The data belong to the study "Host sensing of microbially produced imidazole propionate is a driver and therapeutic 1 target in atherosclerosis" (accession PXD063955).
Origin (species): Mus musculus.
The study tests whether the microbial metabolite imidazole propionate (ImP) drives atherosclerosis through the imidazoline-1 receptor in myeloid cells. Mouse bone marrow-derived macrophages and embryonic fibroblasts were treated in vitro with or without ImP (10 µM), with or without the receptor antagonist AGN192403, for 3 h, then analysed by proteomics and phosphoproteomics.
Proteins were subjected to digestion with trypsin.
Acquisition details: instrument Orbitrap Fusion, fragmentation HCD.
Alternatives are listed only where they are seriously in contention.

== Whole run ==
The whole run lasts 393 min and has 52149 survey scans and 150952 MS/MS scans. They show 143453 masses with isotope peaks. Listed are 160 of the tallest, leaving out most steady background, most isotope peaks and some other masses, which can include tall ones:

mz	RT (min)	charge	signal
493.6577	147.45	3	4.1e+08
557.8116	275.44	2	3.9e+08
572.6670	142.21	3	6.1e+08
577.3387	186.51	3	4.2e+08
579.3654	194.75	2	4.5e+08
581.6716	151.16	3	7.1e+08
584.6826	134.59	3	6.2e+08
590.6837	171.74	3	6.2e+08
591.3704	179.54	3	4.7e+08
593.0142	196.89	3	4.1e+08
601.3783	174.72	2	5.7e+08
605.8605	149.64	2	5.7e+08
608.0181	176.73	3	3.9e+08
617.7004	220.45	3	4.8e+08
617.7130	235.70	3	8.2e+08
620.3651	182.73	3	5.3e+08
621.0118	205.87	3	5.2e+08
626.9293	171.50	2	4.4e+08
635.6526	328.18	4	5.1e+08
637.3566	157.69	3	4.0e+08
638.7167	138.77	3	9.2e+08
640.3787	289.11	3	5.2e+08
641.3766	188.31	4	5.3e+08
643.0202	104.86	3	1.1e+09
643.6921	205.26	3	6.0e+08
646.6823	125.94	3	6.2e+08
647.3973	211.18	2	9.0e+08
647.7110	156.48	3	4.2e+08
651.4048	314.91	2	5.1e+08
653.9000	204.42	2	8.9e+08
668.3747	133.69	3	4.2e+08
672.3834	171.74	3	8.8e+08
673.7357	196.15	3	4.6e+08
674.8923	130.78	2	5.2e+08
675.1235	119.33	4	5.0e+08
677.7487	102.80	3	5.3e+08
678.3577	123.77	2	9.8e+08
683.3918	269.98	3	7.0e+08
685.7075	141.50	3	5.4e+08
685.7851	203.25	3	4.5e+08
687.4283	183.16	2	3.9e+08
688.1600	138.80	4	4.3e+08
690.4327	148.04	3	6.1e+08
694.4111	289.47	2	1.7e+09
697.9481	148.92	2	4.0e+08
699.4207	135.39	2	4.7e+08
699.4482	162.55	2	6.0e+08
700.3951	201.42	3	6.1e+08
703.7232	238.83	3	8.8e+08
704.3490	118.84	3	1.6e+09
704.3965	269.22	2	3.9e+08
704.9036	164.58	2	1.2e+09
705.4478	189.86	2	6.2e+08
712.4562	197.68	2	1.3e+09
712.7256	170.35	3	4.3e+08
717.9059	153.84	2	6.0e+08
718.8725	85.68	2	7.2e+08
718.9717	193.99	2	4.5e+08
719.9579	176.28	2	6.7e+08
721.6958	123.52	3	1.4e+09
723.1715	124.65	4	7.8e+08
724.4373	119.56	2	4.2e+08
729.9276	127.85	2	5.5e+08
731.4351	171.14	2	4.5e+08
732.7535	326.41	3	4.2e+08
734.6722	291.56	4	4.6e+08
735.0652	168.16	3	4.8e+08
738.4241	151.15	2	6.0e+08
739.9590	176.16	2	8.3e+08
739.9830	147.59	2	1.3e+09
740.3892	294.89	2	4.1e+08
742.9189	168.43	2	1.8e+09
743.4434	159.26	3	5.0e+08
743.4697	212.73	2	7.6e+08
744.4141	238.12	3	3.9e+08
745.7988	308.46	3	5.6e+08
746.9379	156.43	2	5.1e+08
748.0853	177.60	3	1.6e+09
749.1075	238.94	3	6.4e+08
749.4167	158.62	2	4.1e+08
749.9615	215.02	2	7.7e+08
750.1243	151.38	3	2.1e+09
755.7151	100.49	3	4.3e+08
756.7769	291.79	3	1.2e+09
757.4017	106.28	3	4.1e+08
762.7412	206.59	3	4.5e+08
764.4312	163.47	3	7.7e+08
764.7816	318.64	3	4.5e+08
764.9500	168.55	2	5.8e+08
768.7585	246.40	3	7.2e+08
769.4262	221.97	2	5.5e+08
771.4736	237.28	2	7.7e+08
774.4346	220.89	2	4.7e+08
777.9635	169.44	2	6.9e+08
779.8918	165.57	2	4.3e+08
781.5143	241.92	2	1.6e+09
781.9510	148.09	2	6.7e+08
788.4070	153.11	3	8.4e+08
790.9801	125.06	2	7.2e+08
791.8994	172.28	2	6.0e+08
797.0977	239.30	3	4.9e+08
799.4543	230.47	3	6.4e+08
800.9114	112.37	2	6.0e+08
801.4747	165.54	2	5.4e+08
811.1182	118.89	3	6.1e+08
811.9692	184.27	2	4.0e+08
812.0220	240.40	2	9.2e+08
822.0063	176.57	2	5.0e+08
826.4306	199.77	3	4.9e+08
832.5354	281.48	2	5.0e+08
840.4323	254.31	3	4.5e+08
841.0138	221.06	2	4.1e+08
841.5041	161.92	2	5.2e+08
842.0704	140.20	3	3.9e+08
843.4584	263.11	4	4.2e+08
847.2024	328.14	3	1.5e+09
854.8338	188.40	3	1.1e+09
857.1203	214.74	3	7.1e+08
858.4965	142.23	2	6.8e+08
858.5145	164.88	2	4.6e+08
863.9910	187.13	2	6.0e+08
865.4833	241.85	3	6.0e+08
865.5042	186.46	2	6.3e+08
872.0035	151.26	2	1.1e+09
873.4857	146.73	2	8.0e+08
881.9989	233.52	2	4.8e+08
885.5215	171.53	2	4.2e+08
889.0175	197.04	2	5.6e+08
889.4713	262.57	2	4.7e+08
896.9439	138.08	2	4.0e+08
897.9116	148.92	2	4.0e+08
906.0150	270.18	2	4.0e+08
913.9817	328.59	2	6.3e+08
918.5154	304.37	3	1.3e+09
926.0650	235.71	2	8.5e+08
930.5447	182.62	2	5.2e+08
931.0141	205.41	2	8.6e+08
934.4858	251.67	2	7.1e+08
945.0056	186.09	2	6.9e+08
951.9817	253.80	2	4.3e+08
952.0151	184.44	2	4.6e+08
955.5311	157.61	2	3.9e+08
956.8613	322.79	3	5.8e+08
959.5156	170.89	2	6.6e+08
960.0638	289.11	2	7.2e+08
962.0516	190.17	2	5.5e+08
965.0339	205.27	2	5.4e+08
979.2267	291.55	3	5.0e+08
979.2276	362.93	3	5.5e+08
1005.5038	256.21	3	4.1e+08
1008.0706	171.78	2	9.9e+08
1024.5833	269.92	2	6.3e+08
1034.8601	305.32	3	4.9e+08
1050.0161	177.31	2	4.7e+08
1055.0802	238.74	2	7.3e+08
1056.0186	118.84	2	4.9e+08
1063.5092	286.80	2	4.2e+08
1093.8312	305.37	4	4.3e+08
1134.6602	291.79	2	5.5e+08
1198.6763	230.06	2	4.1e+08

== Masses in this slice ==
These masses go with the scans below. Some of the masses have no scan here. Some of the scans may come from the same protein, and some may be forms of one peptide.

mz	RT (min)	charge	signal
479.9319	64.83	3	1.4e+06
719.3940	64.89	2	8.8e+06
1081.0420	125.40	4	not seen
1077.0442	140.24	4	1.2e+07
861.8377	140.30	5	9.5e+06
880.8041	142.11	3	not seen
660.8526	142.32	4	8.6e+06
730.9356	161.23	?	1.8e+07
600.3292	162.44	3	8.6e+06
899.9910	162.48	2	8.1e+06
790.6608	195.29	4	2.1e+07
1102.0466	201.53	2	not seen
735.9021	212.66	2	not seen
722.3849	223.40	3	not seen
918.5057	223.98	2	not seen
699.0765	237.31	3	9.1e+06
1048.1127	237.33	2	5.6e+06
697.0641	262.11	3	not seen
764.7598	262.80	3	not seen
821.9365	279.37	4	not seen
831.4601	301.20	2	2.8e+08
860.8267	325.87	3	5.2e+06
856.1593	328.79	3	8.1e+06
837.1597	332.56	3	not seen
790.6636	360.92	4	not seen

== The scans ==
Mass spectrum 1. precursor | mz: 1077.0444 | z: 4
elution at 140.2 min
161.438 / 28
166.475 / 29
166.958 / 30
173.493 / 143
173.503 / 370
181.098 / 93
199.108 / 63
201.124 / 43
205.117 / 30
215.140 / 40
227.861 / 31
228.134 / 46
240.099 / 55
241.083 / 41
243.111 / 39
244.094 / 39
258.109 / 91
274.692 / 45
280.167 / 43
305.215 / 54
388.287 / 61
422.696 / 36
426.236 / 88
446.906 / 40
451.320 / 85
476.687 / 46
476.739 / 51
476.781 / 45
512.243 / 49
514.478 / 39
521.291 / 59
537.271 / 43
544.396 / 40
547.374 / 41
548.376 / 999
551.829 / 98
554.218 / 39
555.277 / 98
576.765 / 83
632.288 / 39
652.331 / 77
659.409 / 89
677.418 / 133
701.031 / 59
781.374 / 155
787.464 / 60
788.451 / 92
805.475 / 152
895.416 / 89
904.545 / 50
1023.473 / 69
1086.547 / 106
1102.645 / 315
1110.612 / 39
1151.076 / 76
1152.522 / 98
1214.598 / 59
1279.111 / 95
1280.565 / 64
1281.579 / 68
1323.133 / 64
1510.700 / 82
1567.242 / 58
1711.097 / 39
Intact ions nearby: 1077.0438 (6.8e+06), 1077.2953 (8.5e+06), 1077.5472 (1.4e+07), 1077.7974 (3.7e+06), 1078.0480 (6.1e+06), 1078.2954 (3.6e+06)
Putative IDs:
1) (tmtpro)-SEMENQEQIEESK(tmtpro)EQESSSGGSLAPTVQEPK(tmtpro) (almost certain)
Source protein: Protein disulfide-isomerase TMX3 (Tmx3, Q8BXZ1)
Peak assignments: int. PT-H2O 181.098, int. PT 199.108, int. SL 201.124, int. VQ 228.134, int. QE-H2O 240.099, int. NQ 243.111, int. EN 244.094, int. QE 258.109, y2^2 274.692, tag ion 305.215, int. PTVQ 426.236, y1 451.320, b2 521.291, y2 548.376, y7^2 551.829, int. PTVQE 555.277, b3 652.331, y3-H2O 659.409, y3 677.418, b4 781.374, y4-H2O 787.464, y4-NH3 788.451, y4 805.475, b5 895.416, y5 904.545, b6 1023.473, y7 1102.645, b7 1152.522, b15^2 1214.598, b16^2 1279.111, b8 1280.565, b8 iso1 1281.579

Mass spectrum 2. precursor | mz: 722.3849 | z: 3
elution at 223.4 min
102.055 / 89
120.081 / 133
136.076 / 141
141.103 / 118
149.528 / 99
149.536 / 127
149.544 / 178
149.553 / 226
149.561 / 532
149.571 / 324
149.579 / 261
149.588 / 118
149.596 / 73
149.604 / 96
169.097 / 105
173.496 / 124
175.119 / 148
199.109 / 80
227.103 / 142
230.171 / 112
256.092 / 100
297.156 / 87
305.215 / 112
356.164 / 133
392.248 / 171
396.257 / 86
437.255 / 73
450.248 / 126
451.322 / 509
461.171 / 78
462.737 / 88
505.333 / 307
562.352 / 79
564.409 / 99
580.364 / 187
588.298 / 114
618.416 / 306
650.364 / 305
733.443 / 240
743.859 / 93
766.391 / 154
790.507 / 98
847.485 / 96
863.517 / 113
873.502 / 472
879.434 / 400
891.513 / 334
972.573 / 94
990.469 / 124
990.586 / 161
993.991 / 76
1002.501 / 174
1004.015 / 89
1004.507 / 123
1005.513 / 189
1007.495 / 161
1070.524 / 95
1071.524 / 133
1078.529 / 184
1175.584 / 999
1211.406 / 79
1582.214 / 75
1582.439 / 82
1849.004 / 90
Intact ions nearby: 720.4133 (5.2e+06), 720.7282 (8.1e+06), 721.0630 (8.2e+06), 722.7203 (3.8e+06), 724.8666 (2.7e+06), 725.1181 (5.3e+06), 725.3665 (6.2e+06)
Putative IDs:
1) (tmtpro)-SILDGTVPAQGGDSIFQR (highly likely)
Source protein: Protein disulfide-isomerase TMX3 (Tmx3, Q8BXZ1)
Peak assignments: imm. F 120.081, int. PA-CO 141.103, int. PA 169.097, y1 175.119, int. PAQ 297.156, tag ion 305.215, b1 392.248, y3 450.248, b2 505.333, y11^2 588.298, b3 618.416, y5 650.364, b4 733.443, a6 863.517, b6-H2O 873.502, y8 879.434, b6 891.513, b7-H2O 972.573, y9-NH3 990.469, b7 990.586, y9 1007.495, y10 1078.529, y11 1175.584

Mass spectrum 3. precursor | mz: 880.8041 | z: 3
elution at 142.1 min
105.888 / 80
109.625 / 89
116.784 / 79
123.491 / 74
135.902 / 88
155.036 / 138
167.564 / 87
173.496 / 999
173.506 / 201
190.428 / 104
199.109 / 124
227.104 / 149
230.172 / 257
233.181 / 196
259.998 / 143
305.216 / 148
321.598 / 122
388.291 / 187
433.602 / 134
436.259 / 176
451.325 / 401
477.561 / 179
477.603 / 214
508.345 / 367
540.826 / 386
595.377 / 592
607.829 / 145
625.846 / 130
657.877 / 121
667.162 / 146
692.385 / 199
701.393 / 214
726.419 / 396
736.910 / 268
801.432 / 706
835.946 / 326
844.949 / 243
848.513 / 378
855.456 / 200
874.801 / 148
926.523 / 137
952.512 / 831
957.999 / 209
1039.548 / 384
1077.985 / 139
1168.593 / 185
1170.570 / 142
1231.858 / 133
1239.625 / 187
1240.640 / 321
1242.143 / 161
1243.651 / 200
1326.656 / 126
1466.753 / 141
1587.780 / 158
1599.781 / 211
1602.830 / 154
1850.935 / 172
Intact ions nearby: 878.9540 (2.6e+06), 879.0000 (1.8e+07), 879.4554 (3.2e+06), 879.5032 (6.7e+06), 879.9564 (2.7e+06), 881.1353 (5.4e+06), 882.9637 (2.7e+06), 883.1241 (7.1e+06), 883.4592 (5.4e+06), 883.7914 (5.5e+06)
Putative IDs:
1) (tmtpro)-MK(tmtpro)PDFSSAESPEMSGK(tmtpro) (almost certain)
Source protein: Dehydrogenase/reductase SDR family member 1 (Dhrs1, Q99L04)
Peak assignments: int. PE-CO 199.109, int. PE 227.104, tag ion 305.216, b1 436.259, y1 451.325, y2 508.345, b4^2 540.826, y3 595.377, b6^2 657.877, b7-H2O^2 692.385, b7^2 701.393, y4 726.419, b8^2 736.910, b9^2 801.432, b10-H2O^2 835.946, b10^2 844.949, y5 855.456, precursor-H2O^3 874.801, y6 952.512, b12^2 957.999, y7 1039.548, y8 1168.593, y9 1239.625, y10 1326.656

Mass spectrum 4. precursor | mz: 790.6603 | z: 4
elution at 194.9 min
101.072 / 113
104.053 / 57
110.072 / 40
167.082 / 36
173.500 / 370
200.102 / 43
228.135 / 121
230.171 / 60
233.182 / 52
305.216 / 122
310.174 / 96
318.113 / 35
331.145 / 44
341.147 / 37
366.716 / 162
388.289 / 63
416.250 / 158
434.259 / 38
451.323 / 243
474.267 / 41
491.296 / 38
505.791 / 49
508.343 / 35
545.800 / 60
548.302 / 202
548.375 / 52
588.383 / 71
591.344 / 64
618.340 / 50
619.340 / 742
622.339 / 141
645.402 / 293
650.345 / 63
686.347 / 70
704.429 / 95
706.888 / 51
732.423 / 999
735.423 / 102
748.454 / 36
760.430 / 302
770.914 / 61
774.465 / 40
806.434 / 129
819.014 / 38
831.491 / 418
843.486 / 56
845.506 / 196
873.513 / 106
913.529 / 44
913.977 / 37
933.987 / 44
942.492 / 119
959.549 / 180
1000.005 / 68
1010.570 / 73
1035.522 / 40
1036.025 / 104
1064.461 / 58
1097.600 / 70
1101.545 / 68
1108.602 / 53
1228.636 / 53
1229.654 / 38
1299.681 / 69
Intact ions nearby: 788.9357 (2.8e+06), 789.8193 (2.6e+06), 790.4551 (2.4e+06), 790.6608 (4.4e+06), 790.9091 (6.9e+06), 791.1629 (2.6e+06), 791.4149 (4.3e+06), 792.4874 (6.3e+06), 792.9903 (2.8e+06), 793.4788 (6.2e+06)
Putative IDs:
1) (tmtpro)-ENALVQMADGSQAQLAMSHLN(deam)GHK(tmtpro) (almost certain)
Source protein: Polypyrimidine tract-binding protein 1 (Ptbp1, P17225)
Peak assignments: imm. Q 101.072, imm. M 104.053, imm. H 110.072, int. QA 200.102, int. VQ 228.135, tag ion 305.216, int. MAD 318.113, int. QMA 331.145, b1 434.259, y1 451.323, y6^2 505.791, b2 548.302, y2 588.383, a3 591.344, b3 619.340, y3 645.402, y9^2 650.345, a4 704.429, y10^2 706.888, b4 732.423, y4 760.430, y11^2 770.914, y12^2 806.434, b5 831.491, y5 873.513, y14^2 913.977, y15-NH3^2 933.987, y15^2 942.492, b6 959.549, y16^2 1000.005, y6 1010.570, y17^2 1035.522, y7 1097.600, y8 1228.636, y9 1299.681

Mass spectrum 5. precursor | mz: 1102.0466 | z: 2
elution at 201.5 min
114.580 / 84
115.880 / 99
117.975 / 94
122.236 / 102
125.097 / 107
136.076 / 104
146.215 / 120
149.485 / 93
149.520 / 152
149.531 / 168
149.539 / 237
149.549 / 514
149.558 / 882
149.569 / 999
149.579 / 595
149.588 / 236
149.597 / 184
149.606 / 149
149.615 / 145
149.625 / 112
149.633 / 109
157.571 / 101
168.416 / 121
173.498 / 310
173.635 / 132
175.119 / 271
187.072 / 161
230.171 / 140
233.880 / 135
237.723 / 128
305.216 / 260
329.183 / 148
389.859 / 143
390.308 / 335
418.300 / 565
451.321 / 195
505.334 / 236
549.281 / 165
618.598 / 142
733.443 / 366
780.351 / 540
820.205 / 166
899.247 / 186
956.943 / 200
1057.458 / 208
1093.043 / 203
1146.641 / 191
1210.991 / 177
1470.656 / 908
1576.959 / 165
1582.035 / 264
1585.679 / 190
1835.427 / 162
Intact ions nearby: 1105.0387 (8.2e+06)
Putative IDs:
1) (tmtpro)-LSLDGQ(deam)NIYNAC(cam)C(cam)TLR (about even)
2) (tmtpro)-LSLDGQN(deam)IYNAC(cam)C(cam)TLR (less likely)
The site of the modification is ambiguous.
Source protein: Polypyrimidine tract-binding protein 1 (Ptbp1, P17225)
Peak assignments for the first candidate: imm. Y 136.076, y1 175.119, tag ion 305.216, a1 390.308, b1 418.300, b2 505.334, y4 549.281, b4 733.443, y6 780.351, y8 1057.458, precursor-H2O^2 1093.043, b8 1146.641, y12 1470.656, y13 1585.679

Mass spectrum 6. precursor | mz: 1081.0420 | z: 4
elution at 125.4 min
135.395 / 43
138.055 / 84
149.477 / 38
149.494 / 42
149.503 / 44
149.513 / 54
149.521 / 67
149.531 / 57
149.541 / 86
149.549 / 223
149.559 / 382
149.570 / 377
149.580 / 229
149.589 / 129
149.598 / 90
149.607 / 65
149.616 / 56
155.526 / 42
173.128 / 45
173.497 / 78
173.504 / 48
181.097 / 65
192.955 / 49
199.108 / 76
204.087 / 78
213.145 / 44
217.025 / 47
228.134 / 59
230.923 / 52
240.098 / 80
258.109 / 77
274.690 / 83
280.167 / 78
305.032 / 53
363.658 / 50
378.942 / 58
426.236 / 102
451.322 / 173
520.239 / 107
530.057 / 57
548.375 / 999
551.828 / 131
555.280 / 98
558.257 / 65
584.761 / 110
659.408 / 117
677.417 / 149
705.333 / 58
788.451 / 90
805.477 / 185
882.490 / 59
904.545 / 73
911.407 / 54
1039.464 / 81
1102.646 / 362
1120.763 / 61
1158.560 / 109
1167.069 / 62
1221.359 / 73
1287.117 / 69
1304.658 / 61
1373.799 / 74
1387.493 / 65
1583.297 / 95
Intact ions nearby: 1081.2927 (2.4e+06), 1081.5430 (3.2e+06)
Compared with scan 1, the neutral mass is about 15.99 Da heavier. Shared peaks include scan 1's y1, y2, y2^2, y3, y4, y5, y7 and y7^2. Moved by the same mass, divided by the ion's charge: that scan's b5 to 911.407, b6 to 1039.464, b16^2 to 1287.117.
Putative IDs:
1) (tmtpro)-SEM(ox)ENQEQIEESK(tmtpro)EQESSSGGSLAPTVQEPK(tmtpro) (highly likely)
Source protein: Protein disulfide-isomerase TMX3 (Tmx3, Q8BXZ1)
Peak assignments: y2^2 274.690, int. PTVQ 426.236, y1 451.322, y2 548.375, y7^2 551.828, int. PTVQE 555.280, y3-H2O 659.408, y3 677.417, y4-NH3 788.451, y4 805.477, y5 904.545, b5 911.407, b6 1039.464, y7 1102.646, b14^2 1158.560, b16^2 1287.117, y10 1373.799

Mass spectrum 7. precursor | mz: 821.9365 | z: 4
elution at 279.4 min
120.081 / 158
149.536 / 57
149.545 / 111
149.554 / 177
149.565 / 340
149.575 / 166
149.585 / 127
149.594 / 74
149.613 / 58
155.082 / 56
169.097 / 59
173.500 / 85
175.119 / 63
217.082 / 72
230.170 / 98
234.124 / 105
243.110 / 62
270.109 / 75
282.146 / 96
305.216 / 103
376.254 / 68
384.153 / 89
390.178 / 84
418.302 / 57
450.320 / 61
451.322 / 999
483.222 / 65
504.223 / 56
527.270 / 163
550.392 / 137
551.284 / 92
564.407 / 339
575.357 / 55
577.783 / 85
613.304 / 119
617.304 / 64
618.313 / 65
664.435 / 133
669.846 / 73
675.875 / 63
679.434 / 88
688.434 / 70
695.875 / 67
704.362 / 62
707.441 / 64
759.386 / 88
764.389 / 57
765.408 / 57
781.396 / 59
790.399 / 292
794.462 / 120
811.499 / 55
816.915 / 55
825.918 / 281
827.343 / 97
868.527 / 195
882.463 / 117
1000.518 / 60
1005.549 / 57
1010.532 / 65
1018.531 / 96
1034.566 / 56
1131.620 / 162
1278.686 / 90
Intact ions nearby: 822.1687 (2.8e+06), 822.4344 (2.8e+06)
Putative IDs:
1) NFQNIFPPSATLHLSNIPPSVSEDDLK(tmtpro) (highly likely)
Source protein: Polypyrimidine tract-binding protein 1 (Ptbp1, P17225)
Peak assignments: imm. F 120.081, a2 234.124, int. PPS 282.146, tag ion 305.216, b3 390.178, y1 451.322, b4 504.223, y2 564.407, b5 617.304, y3 679.434, y10^2 695.875, y4 794.462, b15-NH3^2 825.918, y6 1010.532, y16^2 1034.566

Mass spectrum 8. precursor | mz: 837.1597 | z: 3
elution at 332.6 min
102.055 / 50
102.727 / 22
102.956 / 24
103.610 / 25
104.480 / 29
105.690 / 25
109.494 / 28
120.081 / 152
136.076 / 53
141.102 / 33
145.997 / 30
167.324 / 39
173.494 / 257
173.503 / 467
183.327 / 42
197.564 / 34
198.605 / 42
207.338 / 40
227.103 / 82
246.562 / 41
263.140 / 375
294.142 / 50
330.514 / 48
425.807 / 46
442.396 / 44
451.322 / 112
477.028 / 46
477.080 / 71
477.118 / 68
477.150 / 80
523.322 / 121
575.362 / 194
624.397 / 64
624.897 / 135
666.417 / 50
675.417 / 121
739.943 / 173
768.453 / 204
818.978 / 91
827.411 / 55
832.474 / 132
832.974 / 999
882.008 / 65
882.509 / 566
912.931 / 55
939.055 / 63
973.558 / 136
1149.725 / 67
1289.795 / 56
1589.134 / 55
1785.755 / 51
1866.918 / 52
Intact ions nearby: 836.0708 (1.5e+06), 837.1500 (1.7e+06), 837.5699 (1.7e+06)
Putative IDs:
1) (tmtpro)-K(tmtpro)LPSDVTEGEVISLGLPF (highly likely)
Source protein: Polypyrimidine tract-binding protein 1 (Ptbp1, P17225)
Peak assignments: imm. E 102.055, imm. F 120.081, y2 263.140, b2^2 425.807, b5^2 575.362, b6^2 624.897, b7-H2O^2 666.417, b7^2 675.417, b8^2 739.943, b9^2 768.453, b10^2 832.974, b11^2 882.509, b12^2 939.055, b13-H2O^2 973.558, b5 1149.725

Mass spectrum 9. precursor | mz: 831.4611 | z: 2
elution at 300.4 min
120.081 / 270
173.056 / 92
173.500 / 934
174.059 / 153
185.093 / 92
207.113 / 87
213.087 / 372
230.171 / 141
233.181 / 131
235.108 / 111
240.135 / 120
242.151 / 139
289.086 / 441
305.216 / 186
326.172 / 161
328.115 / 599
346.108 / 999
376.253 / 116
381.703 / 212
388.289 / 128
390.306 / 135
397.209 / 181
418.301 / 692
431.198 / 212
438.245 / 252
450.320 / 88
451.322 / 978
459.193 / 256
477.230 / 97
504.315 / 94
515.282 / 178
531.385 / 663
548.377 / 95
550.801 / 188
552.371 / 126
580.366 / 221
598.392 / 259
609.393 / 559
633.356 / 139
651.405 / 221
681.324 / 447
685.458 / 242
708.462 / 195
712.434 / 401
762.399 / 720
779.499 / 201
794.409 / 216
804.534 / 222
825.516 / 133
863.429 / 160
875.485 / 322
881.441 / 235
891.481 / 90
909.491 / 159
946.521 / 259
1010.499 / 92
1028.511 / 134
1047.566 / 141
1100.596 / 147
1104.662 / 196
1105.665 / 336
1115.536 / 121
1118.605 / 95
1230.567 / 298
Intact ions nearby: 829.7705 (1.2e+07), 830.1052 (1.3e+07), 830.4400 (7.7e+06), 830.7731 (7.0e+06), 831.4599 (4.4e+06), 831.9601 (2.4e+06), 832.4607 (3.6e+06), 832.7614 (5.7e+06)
Putative IDs:
1) (ac)-MDGIVPDIAVGTK(tmtpro) (almost certain)
Source protein: Polypyrimidine tract-binding protein 1 (Ptbp1, P17225)
Peak assignments: b1 174.059, b2 289.086, tag ion 305.216, int. PDI 326.172, b3 346.108, int. PDIA 397.209, a4 431.198, y1 451.322, b4 459.193, y2 552.371, y3 609.393, y4 708.462, y5 779.499, y8 1104.662
Probably co-isolated: (tmtpro)-TC(cam)DISFSDPDDLLNFK(tmtpro), 3+, precursor 832.43. Ions: y2 598.392, b3 681.324, y3 712.434, b4 794.409, y4 825.516, b5 881.441, b6 1028.511, b7 1115.536, b8 1230.567

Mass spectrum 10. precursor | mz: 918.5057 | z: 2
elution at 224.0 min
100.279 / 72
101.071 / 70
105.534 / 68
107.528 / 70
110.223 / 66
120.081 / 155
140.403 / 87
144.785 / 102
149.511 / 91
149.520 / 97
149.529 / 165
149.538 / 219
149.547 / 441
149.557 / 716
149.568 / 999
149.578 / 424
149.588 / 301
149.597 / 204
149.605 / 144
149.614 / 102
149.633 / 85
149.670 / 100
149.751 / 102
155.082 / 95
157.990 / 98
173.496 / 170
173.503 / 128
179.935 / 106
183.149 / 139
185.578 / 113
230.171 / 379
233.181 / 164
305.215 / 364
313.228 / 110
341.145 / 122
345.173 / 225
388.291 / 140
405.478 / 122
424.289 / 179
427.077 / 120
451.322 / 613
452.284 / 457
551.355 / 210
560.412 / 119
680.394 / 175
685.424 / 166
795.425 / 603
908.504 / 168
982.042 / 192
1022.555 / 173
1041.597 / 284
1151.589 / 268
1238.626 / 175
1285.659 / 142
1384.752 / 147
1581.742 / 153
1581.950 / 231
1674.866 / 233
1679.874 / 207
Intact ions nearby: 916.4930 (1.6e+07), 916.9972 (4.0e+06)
Putative IDs:
1) (tmtpro)-FVEDLNESFK(tmtpro) (almost certain)
Source protein: Protein disulfide-isomerase TMX3 (Tmx3, Q8BXZ1)
Peak assignments: imm. F 120.081, tag ion 305.215, a1 424.289, y1 451.322, b1 452.284, b2 551.355, b3 680.394, y3 685.424, b4 795.425, b5 908.504, b6 1022.555, y6 1041.597, b7 1151.589, b8 1238.626, y8 1285.659, y9 1384.752

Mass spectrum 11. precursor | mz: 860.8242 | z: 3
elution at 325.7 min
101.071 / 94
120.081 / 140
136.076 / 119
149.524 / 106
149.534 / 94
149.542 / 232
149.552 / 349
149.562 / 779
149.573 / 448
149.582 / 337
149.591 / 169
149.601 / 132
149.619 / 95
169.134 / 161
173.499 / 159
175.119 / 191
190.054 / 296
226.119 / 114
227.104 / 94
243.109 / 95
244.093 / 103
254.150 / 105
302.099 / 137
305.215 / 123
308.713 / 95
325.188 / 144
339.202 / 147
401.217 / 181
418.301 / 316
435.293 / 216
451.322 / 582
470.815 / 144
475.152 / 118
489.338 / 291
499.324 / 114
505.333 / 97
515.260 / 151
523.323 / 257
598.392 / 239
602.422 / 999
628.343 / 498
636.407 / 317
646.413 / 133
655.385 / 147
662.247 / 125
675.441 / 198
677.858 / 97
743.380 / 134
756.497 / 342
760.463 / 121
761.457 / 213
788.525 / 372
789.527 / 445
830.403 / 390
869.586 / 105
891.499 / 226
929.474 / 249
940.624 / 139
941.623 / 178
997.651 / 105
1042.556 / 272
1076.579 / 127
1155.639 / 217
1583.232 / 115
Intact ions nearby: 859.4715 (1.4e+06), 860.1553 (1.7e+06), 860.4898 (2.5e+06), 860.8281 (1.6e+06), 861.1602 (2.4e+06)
Putative IDs:
1) (tmtpro)-IAIPGLAGAGNSVLLVSN(deam)LNPER (almost certain)
Source protein: Polypyrimidine tract-binding protein 1 (Ptbp1, P17225)
Peak assignments: y1 175.119, int. AGN 243.109, tag ion 305.215, int. LNP 325.188, int. AIPG 339.202, y3 401.217, b1 418.301, b2 489.338, y4 515.260, b3 602.422, y5 628.343, b5 756.497, y7 830.403, b6 869.586, y8 929.474, b7 940.624, b8 997.651, y9 1042.556, y10 1155.639

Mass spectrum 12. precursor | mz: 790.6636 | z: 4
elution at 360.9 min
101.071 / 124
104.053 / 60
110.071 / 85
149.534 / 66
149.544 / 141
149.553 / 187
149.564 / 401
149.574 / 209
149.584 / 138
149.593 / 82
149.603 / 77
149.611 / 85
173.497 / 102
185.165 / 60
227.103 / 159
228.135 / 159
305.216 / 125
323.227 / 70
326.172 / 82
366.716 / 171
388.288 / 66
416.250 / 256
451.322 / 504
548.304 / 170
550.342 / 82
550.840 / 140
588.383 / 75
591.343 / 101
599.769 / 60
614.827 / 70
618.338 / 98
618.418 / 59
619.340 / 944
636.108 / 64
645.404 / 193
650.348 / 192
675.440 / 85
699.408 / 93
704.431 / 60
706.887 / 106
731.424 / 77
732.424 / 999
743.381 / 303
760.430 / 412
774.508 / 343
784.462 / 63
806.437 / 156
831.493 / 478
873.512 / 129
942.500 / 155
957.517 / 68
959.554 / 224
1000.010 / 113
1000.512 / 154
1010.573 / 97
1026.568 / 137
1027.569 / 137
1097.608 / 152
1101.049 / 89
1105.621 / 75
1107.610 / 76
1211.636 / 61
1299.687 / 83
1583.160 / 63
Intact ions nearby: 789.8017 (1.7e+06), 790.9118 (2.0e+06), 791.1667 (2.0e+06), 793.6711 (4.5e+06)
Same precursor as scan 4, but 166 min later. Recurring here: that scan's y6, y7, y9, y9^2, y10^2, y12^2, y15^2 and y16^2.
Putative IDs:
1) (tmtpro)-ENALVQMADGSQAQLAMSHLN(deam)GHK(tmtpro) (almost certain)
Source protein: Polypyrimidine tract-binding protein 1 (Ptbp1, P17225)
Peak assignments: imm. Q 101.071, imm. M 104.053, imm. H 110.071, int. VQ 228.135, tag ion 305.216, y1 451.322, b2 548.304, y2 588.383, a3 591.343, y8^2 614.827, b3 619.340, y3 645.404, y9^2 650.348, a4 704.431, y10^2 706.887, b4 732.424, y4 760.430, y12^2 806.437, b5 831.493, y5 873.512, y15^2 942.500, b6 959.554, y16^2 1000.010, y16^2 iso1 1000.512, y6 1010.573, y7 1097.608, y18^2 1101.049, y9 1299.687

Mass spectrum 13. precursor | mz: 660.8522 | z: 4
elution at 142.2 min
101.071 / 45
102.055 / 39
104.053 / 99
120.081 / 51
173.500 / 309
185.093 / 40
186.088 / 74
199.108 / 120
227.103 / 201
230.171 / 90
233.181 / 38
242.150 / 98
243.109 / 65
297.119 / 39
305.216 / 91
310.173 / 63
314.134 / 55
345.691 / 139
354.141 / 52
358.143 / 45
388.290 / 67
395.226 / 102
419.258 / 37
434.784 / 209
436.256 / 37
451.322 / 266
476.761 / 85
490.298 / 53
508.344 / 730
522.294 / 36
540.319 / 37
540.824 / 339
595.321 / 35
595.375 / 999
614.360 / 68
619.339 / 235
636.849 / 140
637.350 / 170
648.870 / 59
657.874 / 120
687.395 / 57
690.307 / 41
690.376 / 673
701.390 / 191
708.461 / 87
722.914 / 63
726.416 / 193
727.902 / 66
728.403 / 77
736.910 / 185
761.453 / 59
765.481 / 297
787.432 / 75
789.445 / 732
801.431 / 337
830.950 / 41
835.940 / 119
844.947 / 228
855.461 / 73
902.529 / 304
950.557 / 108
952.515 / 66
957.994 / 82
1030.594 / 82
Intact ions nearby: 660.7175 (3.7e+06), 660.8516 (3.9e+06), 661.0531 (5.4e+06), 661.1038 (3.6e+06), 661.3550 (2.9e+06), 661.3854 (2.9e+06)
Same neutral mass as scan 3, at another charge and at about the same time. Recurring here: scan 3's b10^2, b12^2, y1, y2, y3, y4, y5 and y6.
Putative IDs:
1) (tmtpro)-MK(tmtpro)PDFSSAESPEMSGK(tmtpro) (almost certain)
Source protein: Dehydrogenase/reductase SDR family member 1 (Dhrs1, Q99L04)
Peak assignments: imm. E 102.055, imm. M 104.053, imm. F 120.081, int. SP 185.093, int. PE-CO 199.108, int. PE 227.103, tag ion 305.216, int. ESP 314.134, int. PEM 358.143, b2^2 434.784, b1 436.256, y1 451.322, y6^2 476.761, y2 508.344, b4^2 540.824, y3 595.375, b5^2 614.360, b6-H2O^2 648.870, b6^2 657.874, b7^2 701.390, y4 726.416, b8-H2O^2 727.902, b8-NH3^2 728.403, b8^2 736.910, b9^2 801.431, b10-H2O^2 835.940, b10^2 844.947, y5 855.461, y6 952.515, b12^2 957.994
Probably co-isolated: (tmtpro)-NAEAVLQGQGLSGK(tmtpro), 3+, precursor 660.72. Ions: b2 490.298, b3 619.339, b4 690.376, y4 708.461, y5 765.481, b5 789.445, b6 902.529, y7 950.557, b7 1030.594

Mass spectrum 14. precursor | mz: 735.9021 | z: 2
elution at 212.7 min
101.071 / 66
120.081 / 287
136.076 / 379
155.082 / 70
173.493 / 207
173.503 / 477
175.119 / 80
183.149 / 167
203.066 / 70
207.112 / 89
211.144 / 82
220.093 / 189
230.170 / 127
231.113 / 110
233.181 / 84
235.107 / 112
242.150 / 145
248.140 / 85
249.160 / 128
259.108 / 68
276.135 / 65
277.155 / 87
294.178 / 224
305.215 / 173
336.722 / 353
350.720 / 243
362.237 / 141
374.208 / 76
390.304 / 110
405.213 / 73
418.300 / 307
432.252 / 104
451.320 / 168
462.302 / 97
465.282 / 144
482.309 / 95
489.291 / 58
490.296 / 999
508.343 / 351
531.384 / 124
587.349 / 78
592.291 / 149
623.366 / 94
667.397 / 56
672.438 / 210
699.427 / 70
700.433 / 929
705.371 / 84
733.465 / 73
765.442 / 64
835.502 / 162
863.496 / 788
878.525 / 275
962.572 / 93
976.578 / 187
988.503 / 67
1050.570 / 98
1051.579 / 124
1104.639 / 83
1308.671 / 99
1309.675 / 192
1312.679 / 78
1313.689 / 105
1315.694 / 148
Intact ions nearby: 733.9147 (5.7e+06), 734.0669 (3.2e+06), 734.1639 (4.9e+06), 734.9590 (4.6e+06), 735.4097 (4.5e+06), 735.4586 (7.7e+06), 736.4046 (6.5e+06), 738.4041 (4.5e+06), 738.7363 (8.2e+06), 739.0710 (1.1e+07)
Putative IDs:
1) (tmtpro)-GQPIYIQFSN (almost certain)
Source protein: Polypyrimidine tract-binding protein 1 (Ptbp1, P17225)
Peak assignments: imm. Q 101.071, imm. F 120.081, imm. Y 136.076, y2-NH3 203.066, y2 220.093, tag ion 305.215, b1 362.237, int. PIY 374.208, int. YIQ 405.213, a2 462.302, b2 490.296, b3 587.349, a4 672.438, b4 700.433, a5 835.502, b5 863.496, b6 976.578, b7 1104.639

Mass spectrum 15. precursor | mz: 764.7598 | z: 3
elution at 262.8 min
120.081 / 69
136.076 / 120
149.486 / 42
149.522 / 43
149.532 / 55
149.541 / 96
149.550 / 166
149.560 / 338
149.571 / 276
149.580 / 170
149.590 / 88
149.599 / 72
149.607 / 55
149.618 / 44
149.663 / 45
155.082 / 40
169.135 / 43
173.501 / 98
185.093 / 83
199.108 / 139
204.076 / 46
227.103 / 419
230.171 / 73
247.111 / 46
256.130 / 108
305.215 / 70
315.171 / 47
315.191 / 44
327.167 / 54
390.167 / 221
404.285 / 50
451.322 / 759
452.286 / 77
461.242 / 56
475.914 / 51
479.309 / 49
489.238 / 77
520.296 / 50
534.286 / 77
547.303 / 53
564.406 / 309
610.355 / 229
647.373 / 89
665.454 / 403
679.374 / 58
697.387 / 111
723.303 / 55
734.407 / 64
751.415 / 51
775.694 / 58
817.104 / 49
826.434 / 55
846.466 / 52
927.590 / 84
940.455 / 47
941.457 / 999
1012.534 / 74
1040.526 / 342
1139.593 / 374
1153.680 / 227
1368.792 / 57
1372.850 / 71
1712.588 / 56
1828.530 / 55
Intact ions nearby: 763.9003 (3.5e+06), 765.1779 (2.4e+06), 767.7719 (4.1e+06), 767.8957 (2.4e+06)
Putative IDs:
1) (tmtpro)-FSASEDVVPEYVTLK(tmtpro) (almost certain)
Source protein: Protein disulfide-isomerase TMX3 (Tmx3, Q8BXZ1)
Peak assignments: imm. F 120.081, imm. Y 136.076, int. PE-CO 199.108, int. PE 227.103, tag ion 305.215, int. PEY 390.167, y1 451.322, b1 452.286, int. VPEY 489.238, y2 564.406, b3 610.355, y3 665.454, b4-H2O 679.374, b4 697.387, b5 826.434, y5 927.590, b6 941.457, a7 1012.534, b7 1040.526, b8 1139.593, y7 1153.680

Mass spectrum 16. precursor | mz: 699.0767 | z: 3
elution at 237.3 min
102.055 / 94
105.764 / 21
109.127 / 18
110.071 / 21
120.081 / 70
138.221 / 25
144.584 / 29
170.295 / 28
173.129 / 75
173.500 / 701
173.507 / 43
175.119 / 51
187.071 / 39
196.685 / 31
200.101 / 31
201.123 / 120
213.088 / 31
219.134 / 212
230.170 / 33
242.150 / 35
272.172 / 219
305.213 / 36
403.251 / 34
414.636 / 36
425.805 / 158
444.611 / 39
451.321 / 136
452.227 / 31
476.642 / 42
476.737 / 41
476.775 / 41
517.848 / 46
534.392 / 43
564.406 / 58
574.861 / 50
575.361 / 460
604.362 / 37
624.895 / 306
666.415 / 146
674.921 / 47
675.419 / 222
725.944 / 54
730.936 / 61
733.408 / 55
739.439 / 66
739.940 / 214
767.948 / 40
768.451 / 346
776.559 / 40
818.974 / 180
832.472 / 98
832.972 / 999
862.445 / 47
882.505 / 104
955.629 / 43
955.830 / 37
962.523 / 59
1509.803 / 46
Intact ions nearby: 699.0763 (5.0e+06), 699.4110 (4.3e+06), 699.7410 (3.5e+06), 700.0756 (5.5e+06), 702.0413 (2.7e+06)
Relative to scan 8, this peptide measures about 414.25 Da lighter. Recurring here: that scan's b2^2, b5^2, b6^2, b7^2, b8^2, b9^2, b10^2 and b11^2.
Putative IDs:
1) (tmtpro)-K(tmtpro)LPSDVTEGEVISL (almost certain)
Source protein: Polypyrimidine tract-binding protein 1 (Ptbp1, P17225)
Peak assignments: imm. E 102.055, int. EG 187.071, y2-H2O 201.123, y2 219.134, tag ion 305.213, b2^2 425.805, b4^2 517.848, b5^2 575.361, b6^2 624.895, b7-H2O^2 666.415, b7^2 675.419, b8-H2O^2 730.936, b8^2 739.940, b9^2 768.451, b10^2 832.972, b11^2 882.505

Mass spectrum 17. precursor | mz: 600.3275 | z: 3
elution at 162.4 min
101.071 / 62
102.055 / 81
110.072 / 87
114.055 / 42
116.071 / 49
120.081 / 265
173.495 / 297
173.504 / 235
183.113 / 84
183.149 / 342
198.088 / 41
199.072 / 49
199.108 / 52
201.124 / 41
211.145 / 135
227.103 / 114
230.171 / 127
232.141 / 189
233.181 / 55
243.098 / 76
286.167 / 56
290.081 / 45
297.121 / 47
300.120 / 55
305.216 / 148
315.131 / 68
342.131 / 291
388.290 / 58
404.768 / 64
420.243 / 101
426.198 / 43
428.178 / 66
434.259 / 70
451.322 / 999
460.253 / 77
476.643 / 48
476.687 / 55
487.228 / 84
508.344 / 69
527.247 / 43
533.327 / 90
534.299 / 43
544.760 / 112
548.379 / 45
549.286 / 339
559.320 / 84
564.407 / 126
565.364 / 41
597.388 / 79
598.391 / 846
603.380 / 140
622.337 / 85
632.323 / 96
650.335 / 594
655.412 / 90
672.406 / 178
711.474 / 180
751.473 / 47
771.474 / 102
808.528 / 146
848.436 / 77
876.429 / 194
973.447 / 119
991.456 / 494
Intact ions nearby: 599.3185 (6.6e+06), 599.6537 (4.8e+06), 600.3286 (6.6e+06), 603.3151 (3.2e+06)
Putative IDs:
1) (tmtpro)-EDTPEDPLFK(tmtpro) (almost certain)
Source protein: Dehydrogenase/reductase SDR family member 1 (Dhrs1, Q99L04)
Peak assignments: imm. E 102.055, imm. F 120.081, int. PL-CO 183.149, int. TP 199.108, int. PL 211.145, int. PE 227.103, tag ion 305.216, int. PED 342.131, y4^2 404.768, b1 434.259, y1 451.322, b2 549.286, y2 598.391, a3 622.337, b3-H2O 632.323, b3 650.335, y3 711.474, y4 808.528, a5 848.436, b5 876.429, b6-H2O 973.447, b6 991.456

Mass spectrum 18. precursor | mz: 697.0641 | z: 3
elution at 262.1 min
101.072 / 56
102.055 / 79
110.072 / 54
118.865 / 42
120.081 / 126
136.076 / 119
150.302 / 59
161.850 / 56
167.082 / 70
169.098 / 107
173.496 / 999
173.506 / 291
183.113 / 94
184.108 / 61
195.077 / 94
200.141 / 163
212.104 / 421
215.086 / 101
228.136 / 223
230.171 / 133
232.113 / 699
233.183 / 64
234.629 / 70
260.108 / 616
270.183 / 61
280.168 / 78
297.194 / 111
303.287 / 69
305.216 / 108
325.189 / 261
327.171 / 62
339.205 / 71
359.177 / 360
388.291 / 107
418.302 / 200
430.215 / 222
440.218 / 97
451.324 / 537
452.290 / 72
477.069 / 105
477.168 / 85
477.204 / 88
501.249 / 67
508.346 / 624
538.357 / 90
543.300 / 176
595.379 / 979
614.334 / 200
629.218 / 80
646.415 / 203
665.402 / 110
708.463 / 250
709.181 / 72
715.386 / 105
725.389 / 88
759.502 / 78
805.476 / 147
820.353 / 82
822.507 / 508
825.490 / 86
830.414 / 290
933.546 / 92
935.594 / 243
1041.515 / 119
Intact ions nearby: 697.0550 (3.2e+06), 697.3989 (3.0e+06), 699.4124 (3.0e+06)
Putative IDs:
1) C(cam)VVALATDPNILNLSGK(tmtpro) (almost certain)
Source protein: Dehydrogenase/reductase SDR family member 1 (Dhrs1, Q99L04)
Peak assignments: int. PN-CO 184.108, int. NI-CO 200.141, int. PN 212.104, int. NI 228.136, a2 232.113, b2 260.108, int. VVA 270.183, tag ion 305.216, int. PNI 325.189, b3 359.177, b4 430.215, int. DPNI 440.218, y1 451.324, y2 508.346, b5 543.300, y3 595.379, b6 614.334, int. PNILNL 665.402, y4 708.463, b7 715.386, y5-NH3 805.476, y5 822.507, b8 830.414, y6 935.594, b10 1041.515

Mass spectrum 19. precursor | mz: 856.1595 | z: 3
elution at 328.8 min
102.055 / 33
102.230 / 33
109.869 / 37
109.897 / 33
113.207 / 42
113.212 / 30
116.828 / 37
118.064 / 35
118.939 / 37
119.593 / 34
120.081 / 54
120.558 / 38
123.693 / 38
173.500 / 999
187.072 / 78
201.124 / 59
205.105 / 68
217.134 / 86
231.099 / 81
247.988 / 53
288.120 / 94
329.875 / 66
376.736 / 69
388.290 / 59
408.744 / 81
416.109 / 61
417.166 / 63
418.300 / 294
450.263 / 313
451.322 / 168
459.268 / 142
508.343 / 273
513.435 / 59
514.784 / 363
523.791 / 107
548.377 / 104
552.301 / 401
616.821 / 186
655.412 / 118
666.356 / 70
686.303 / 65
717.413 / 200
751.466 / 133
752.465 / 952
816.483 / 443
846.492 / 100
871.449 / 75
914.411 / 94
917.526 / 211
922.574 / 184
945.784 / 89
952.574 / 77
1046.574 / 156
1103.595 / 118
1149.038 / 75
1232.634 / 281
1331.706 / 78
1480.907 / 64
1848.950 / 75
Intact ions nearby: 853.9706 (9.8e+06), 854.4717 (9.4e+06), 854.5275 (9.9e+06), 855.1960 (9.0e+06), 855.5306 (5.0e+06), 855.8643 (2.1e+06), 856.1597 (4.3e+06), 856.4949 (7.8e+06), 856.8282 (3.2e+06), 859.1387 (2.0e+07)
Putative IDs:
1) (tmtpro)-LPSDVTEGEVISLGLPFGK(tmtpro) (almost certain)
Source protein: Polypyrimidine tract-binding protein 1 (Ptbp1, P17225)
Peak assignments: imm. E 102.055, imm. F 120.081, int. EG 187.072, int. VT 201.124, int. TE 231.099, int. TEG 288.120, y4^2 376.736, int. TEGE 417.166, b1 418.300, y1 451.322, y2 508.343, y3 655.412, b4 717.413, y4 752.465, b5 816.483, b6 917.526, y6 922.574, b7 1046.574, b8 1103.595, b9 1232.634, b10 1331.706

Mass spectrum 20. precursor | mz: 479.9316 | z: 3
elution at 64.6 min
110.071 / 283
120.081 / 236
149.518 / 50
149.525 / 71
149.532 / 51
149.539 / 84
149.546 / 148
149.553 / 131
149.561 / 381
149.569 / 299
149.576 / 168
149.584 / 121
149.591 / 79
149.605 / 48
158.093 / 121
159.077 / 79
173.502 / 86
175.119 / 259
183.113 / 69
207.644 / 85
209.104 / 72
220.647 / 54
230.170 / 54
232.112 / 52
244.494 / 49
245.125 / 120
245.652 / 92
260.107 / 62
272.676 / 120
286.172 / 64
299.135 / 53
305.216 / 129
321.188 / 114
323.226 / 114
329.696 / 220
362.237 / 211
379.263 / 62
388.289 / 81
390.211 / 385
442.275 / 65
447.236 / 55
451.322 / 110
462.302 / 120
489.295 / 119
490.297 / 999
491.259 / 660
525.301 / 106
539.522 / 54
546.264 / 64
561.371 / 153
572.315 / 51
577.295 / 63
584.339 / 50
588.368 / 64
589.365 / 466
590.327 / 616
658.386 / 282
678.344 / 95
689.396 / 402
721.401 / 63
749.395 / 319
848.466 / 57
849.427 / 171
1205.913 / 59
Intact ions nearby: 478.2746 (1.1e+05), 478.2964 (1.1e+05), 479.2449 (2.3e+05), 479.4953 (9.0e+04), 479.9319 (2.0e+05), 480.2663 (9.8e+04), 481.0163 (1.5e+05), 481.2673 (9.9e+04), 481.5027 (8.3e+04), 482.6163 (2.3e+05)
Putative IDs:
1) (tmtpro)-GQVC(cam)VVTGASR (almost certain)
Source protein: Dehydrogenase/reductase SDR family member 1 (Dhrs1, Q99L04)
Peak assignments: y1-NH3 158.093, int. TG 159.077, y1 175.119, int. VC(cam)-CO 232.112, y2-NH3 245.125, int. VC(cam) 260.107, tag ion 305.216, b1 362.237, y4 390.211, a2 462.302, b2 490.297, y5 491.259, a3 561.371, y6-H2O 572.315, b3 589.365, y6 590.327, y7 689.396, a4 721.401, b4 749.395, b5 848.466, y8 849.427

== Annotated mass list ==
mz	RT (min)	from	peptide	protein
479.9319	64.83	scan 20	(tmtpro)-GQVC(cam)VVTGASR	Dhrs1
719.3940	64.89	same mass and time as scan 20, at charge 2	(tmtpro)-GQVC(cam)VVTGASR	Dhrs1
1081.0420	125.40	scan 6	(tmtpro)-SEM(ox)ENQEQIEESK(tmtpro)EQESSSGGSLAPTVQEPK(tmtpro)	Tmx3
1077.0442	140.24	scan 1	(tmtpro)-SEMENQEQIEESK(tmtpro)EQESSSGGSLAPTVQEPK(tmtpro)	Tmx3
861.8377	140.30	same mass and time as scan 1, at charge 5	(tmtpro)-SEMENQEQIEESK(tmtpro)EQESSSGGSLAPTVQEPK(tmtpro)	Tmx3
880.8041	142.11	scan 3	(tmtpro)-MK(tmtpro)PDFSSAESPEMSGK(tmtpro)	Dhrs1
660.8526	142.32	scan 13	(tmtpro)-MK(tmtpro)PDFSSAESPEMSGK(tmtpro)	Dhrs1
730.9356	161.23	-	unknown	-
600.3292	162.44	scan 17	(tmtpro)-EDTPEDPLFK(tmtpro)	Dhrs1
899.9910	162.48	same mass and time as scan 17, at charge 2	(tmtpro)-EDTPEDPLFK(tmtpro)	Dhrs1
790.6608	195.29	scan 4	(tmtpro)-ENALVQMADGSQAQLAMSHLN(deam)GHK(tmtpro)	Ptbp1
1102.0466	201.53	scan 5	(tmtpro)-LSLDGQ(deam)NIYNAC(cam)C(cam)TLR (site uncertain)	Ptbp1
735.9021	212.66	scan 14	(tmtpro)-GQPIYIQFSN	Ptbp1
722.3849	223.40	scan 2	(tmtpro)-SILDGTVPAQGGDSIFQR	Tmx3
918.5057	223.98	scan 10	(tmtpro)-FVEDLNESFK(tmtpro)	Tmx3
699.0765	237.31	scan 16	(tmtpro)-K(tmtpro)LPSDVTEGEVISL	Ptbp1
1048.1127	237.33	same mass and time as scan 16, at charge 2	(tmtpro)-K(tmtpro)LPSDVTEGEVISL	Ptbp1
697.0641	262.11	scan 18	C(cam)VVALATDPNILNLSGK(tmtpro)	Dhrs1
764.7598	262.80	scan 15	(tmtpro)-FSASEDVVPEYVTLK(tmtpro)	Tmx3
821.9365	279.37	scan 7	NFQNIFPPSATLHLSNIPPSVSEDDLK(tmtpro)	Ptbp1
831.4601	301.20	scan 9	(ac)-MDGIVPDIAVGTK(tmtpro)	Ptbp1
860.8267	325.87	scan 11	(tmtpro)-IAIPGLAGAGNSVLLVSN(deam)LNPER	Ptbp1
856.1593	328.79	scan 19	(tmtpro)-LPSDVTEGEVISLGLPFGK(tmtpro)	Ptbp1
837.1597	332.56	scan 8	(tmtpro)-K(tmtpro)LPSDVTEGEVISLGLPF	Ptbp1
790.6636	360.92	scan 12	(tmtpro)-ENALVQMADGSQAQLAMSHLN(deam)GHK(tmtpro)	Ptbp1

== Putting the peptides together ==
- Scans 1, 2, 6, 10 and 15: 4 peptides of Protein disulfide-isomerase TMX3 (Tmx3, Q8BXZ1). These scans cover residues 30-39, 184-198, 341-358 and 418-448 of its 456 residues.
- Scans 3, 13, 17, 18 and 20: 4 peptides of Dehydrogenase/reductase SDR family member 1 (Dhrs1, Q99L04). These scans cover residues 7-17, 208-217 and 219-251 of its 313 residues.
- Scans 4, 5, 7, 8, 9, 11, 12, 14, 16 and 19: 9 peptides of Polypyrimidine tract-binding protein 1 (Ptbp1, P17225). These scans cover residues 1-13, 64-83, 122-131, 238-253, 350-372, 399-422 and 469-495 of its 555 residues.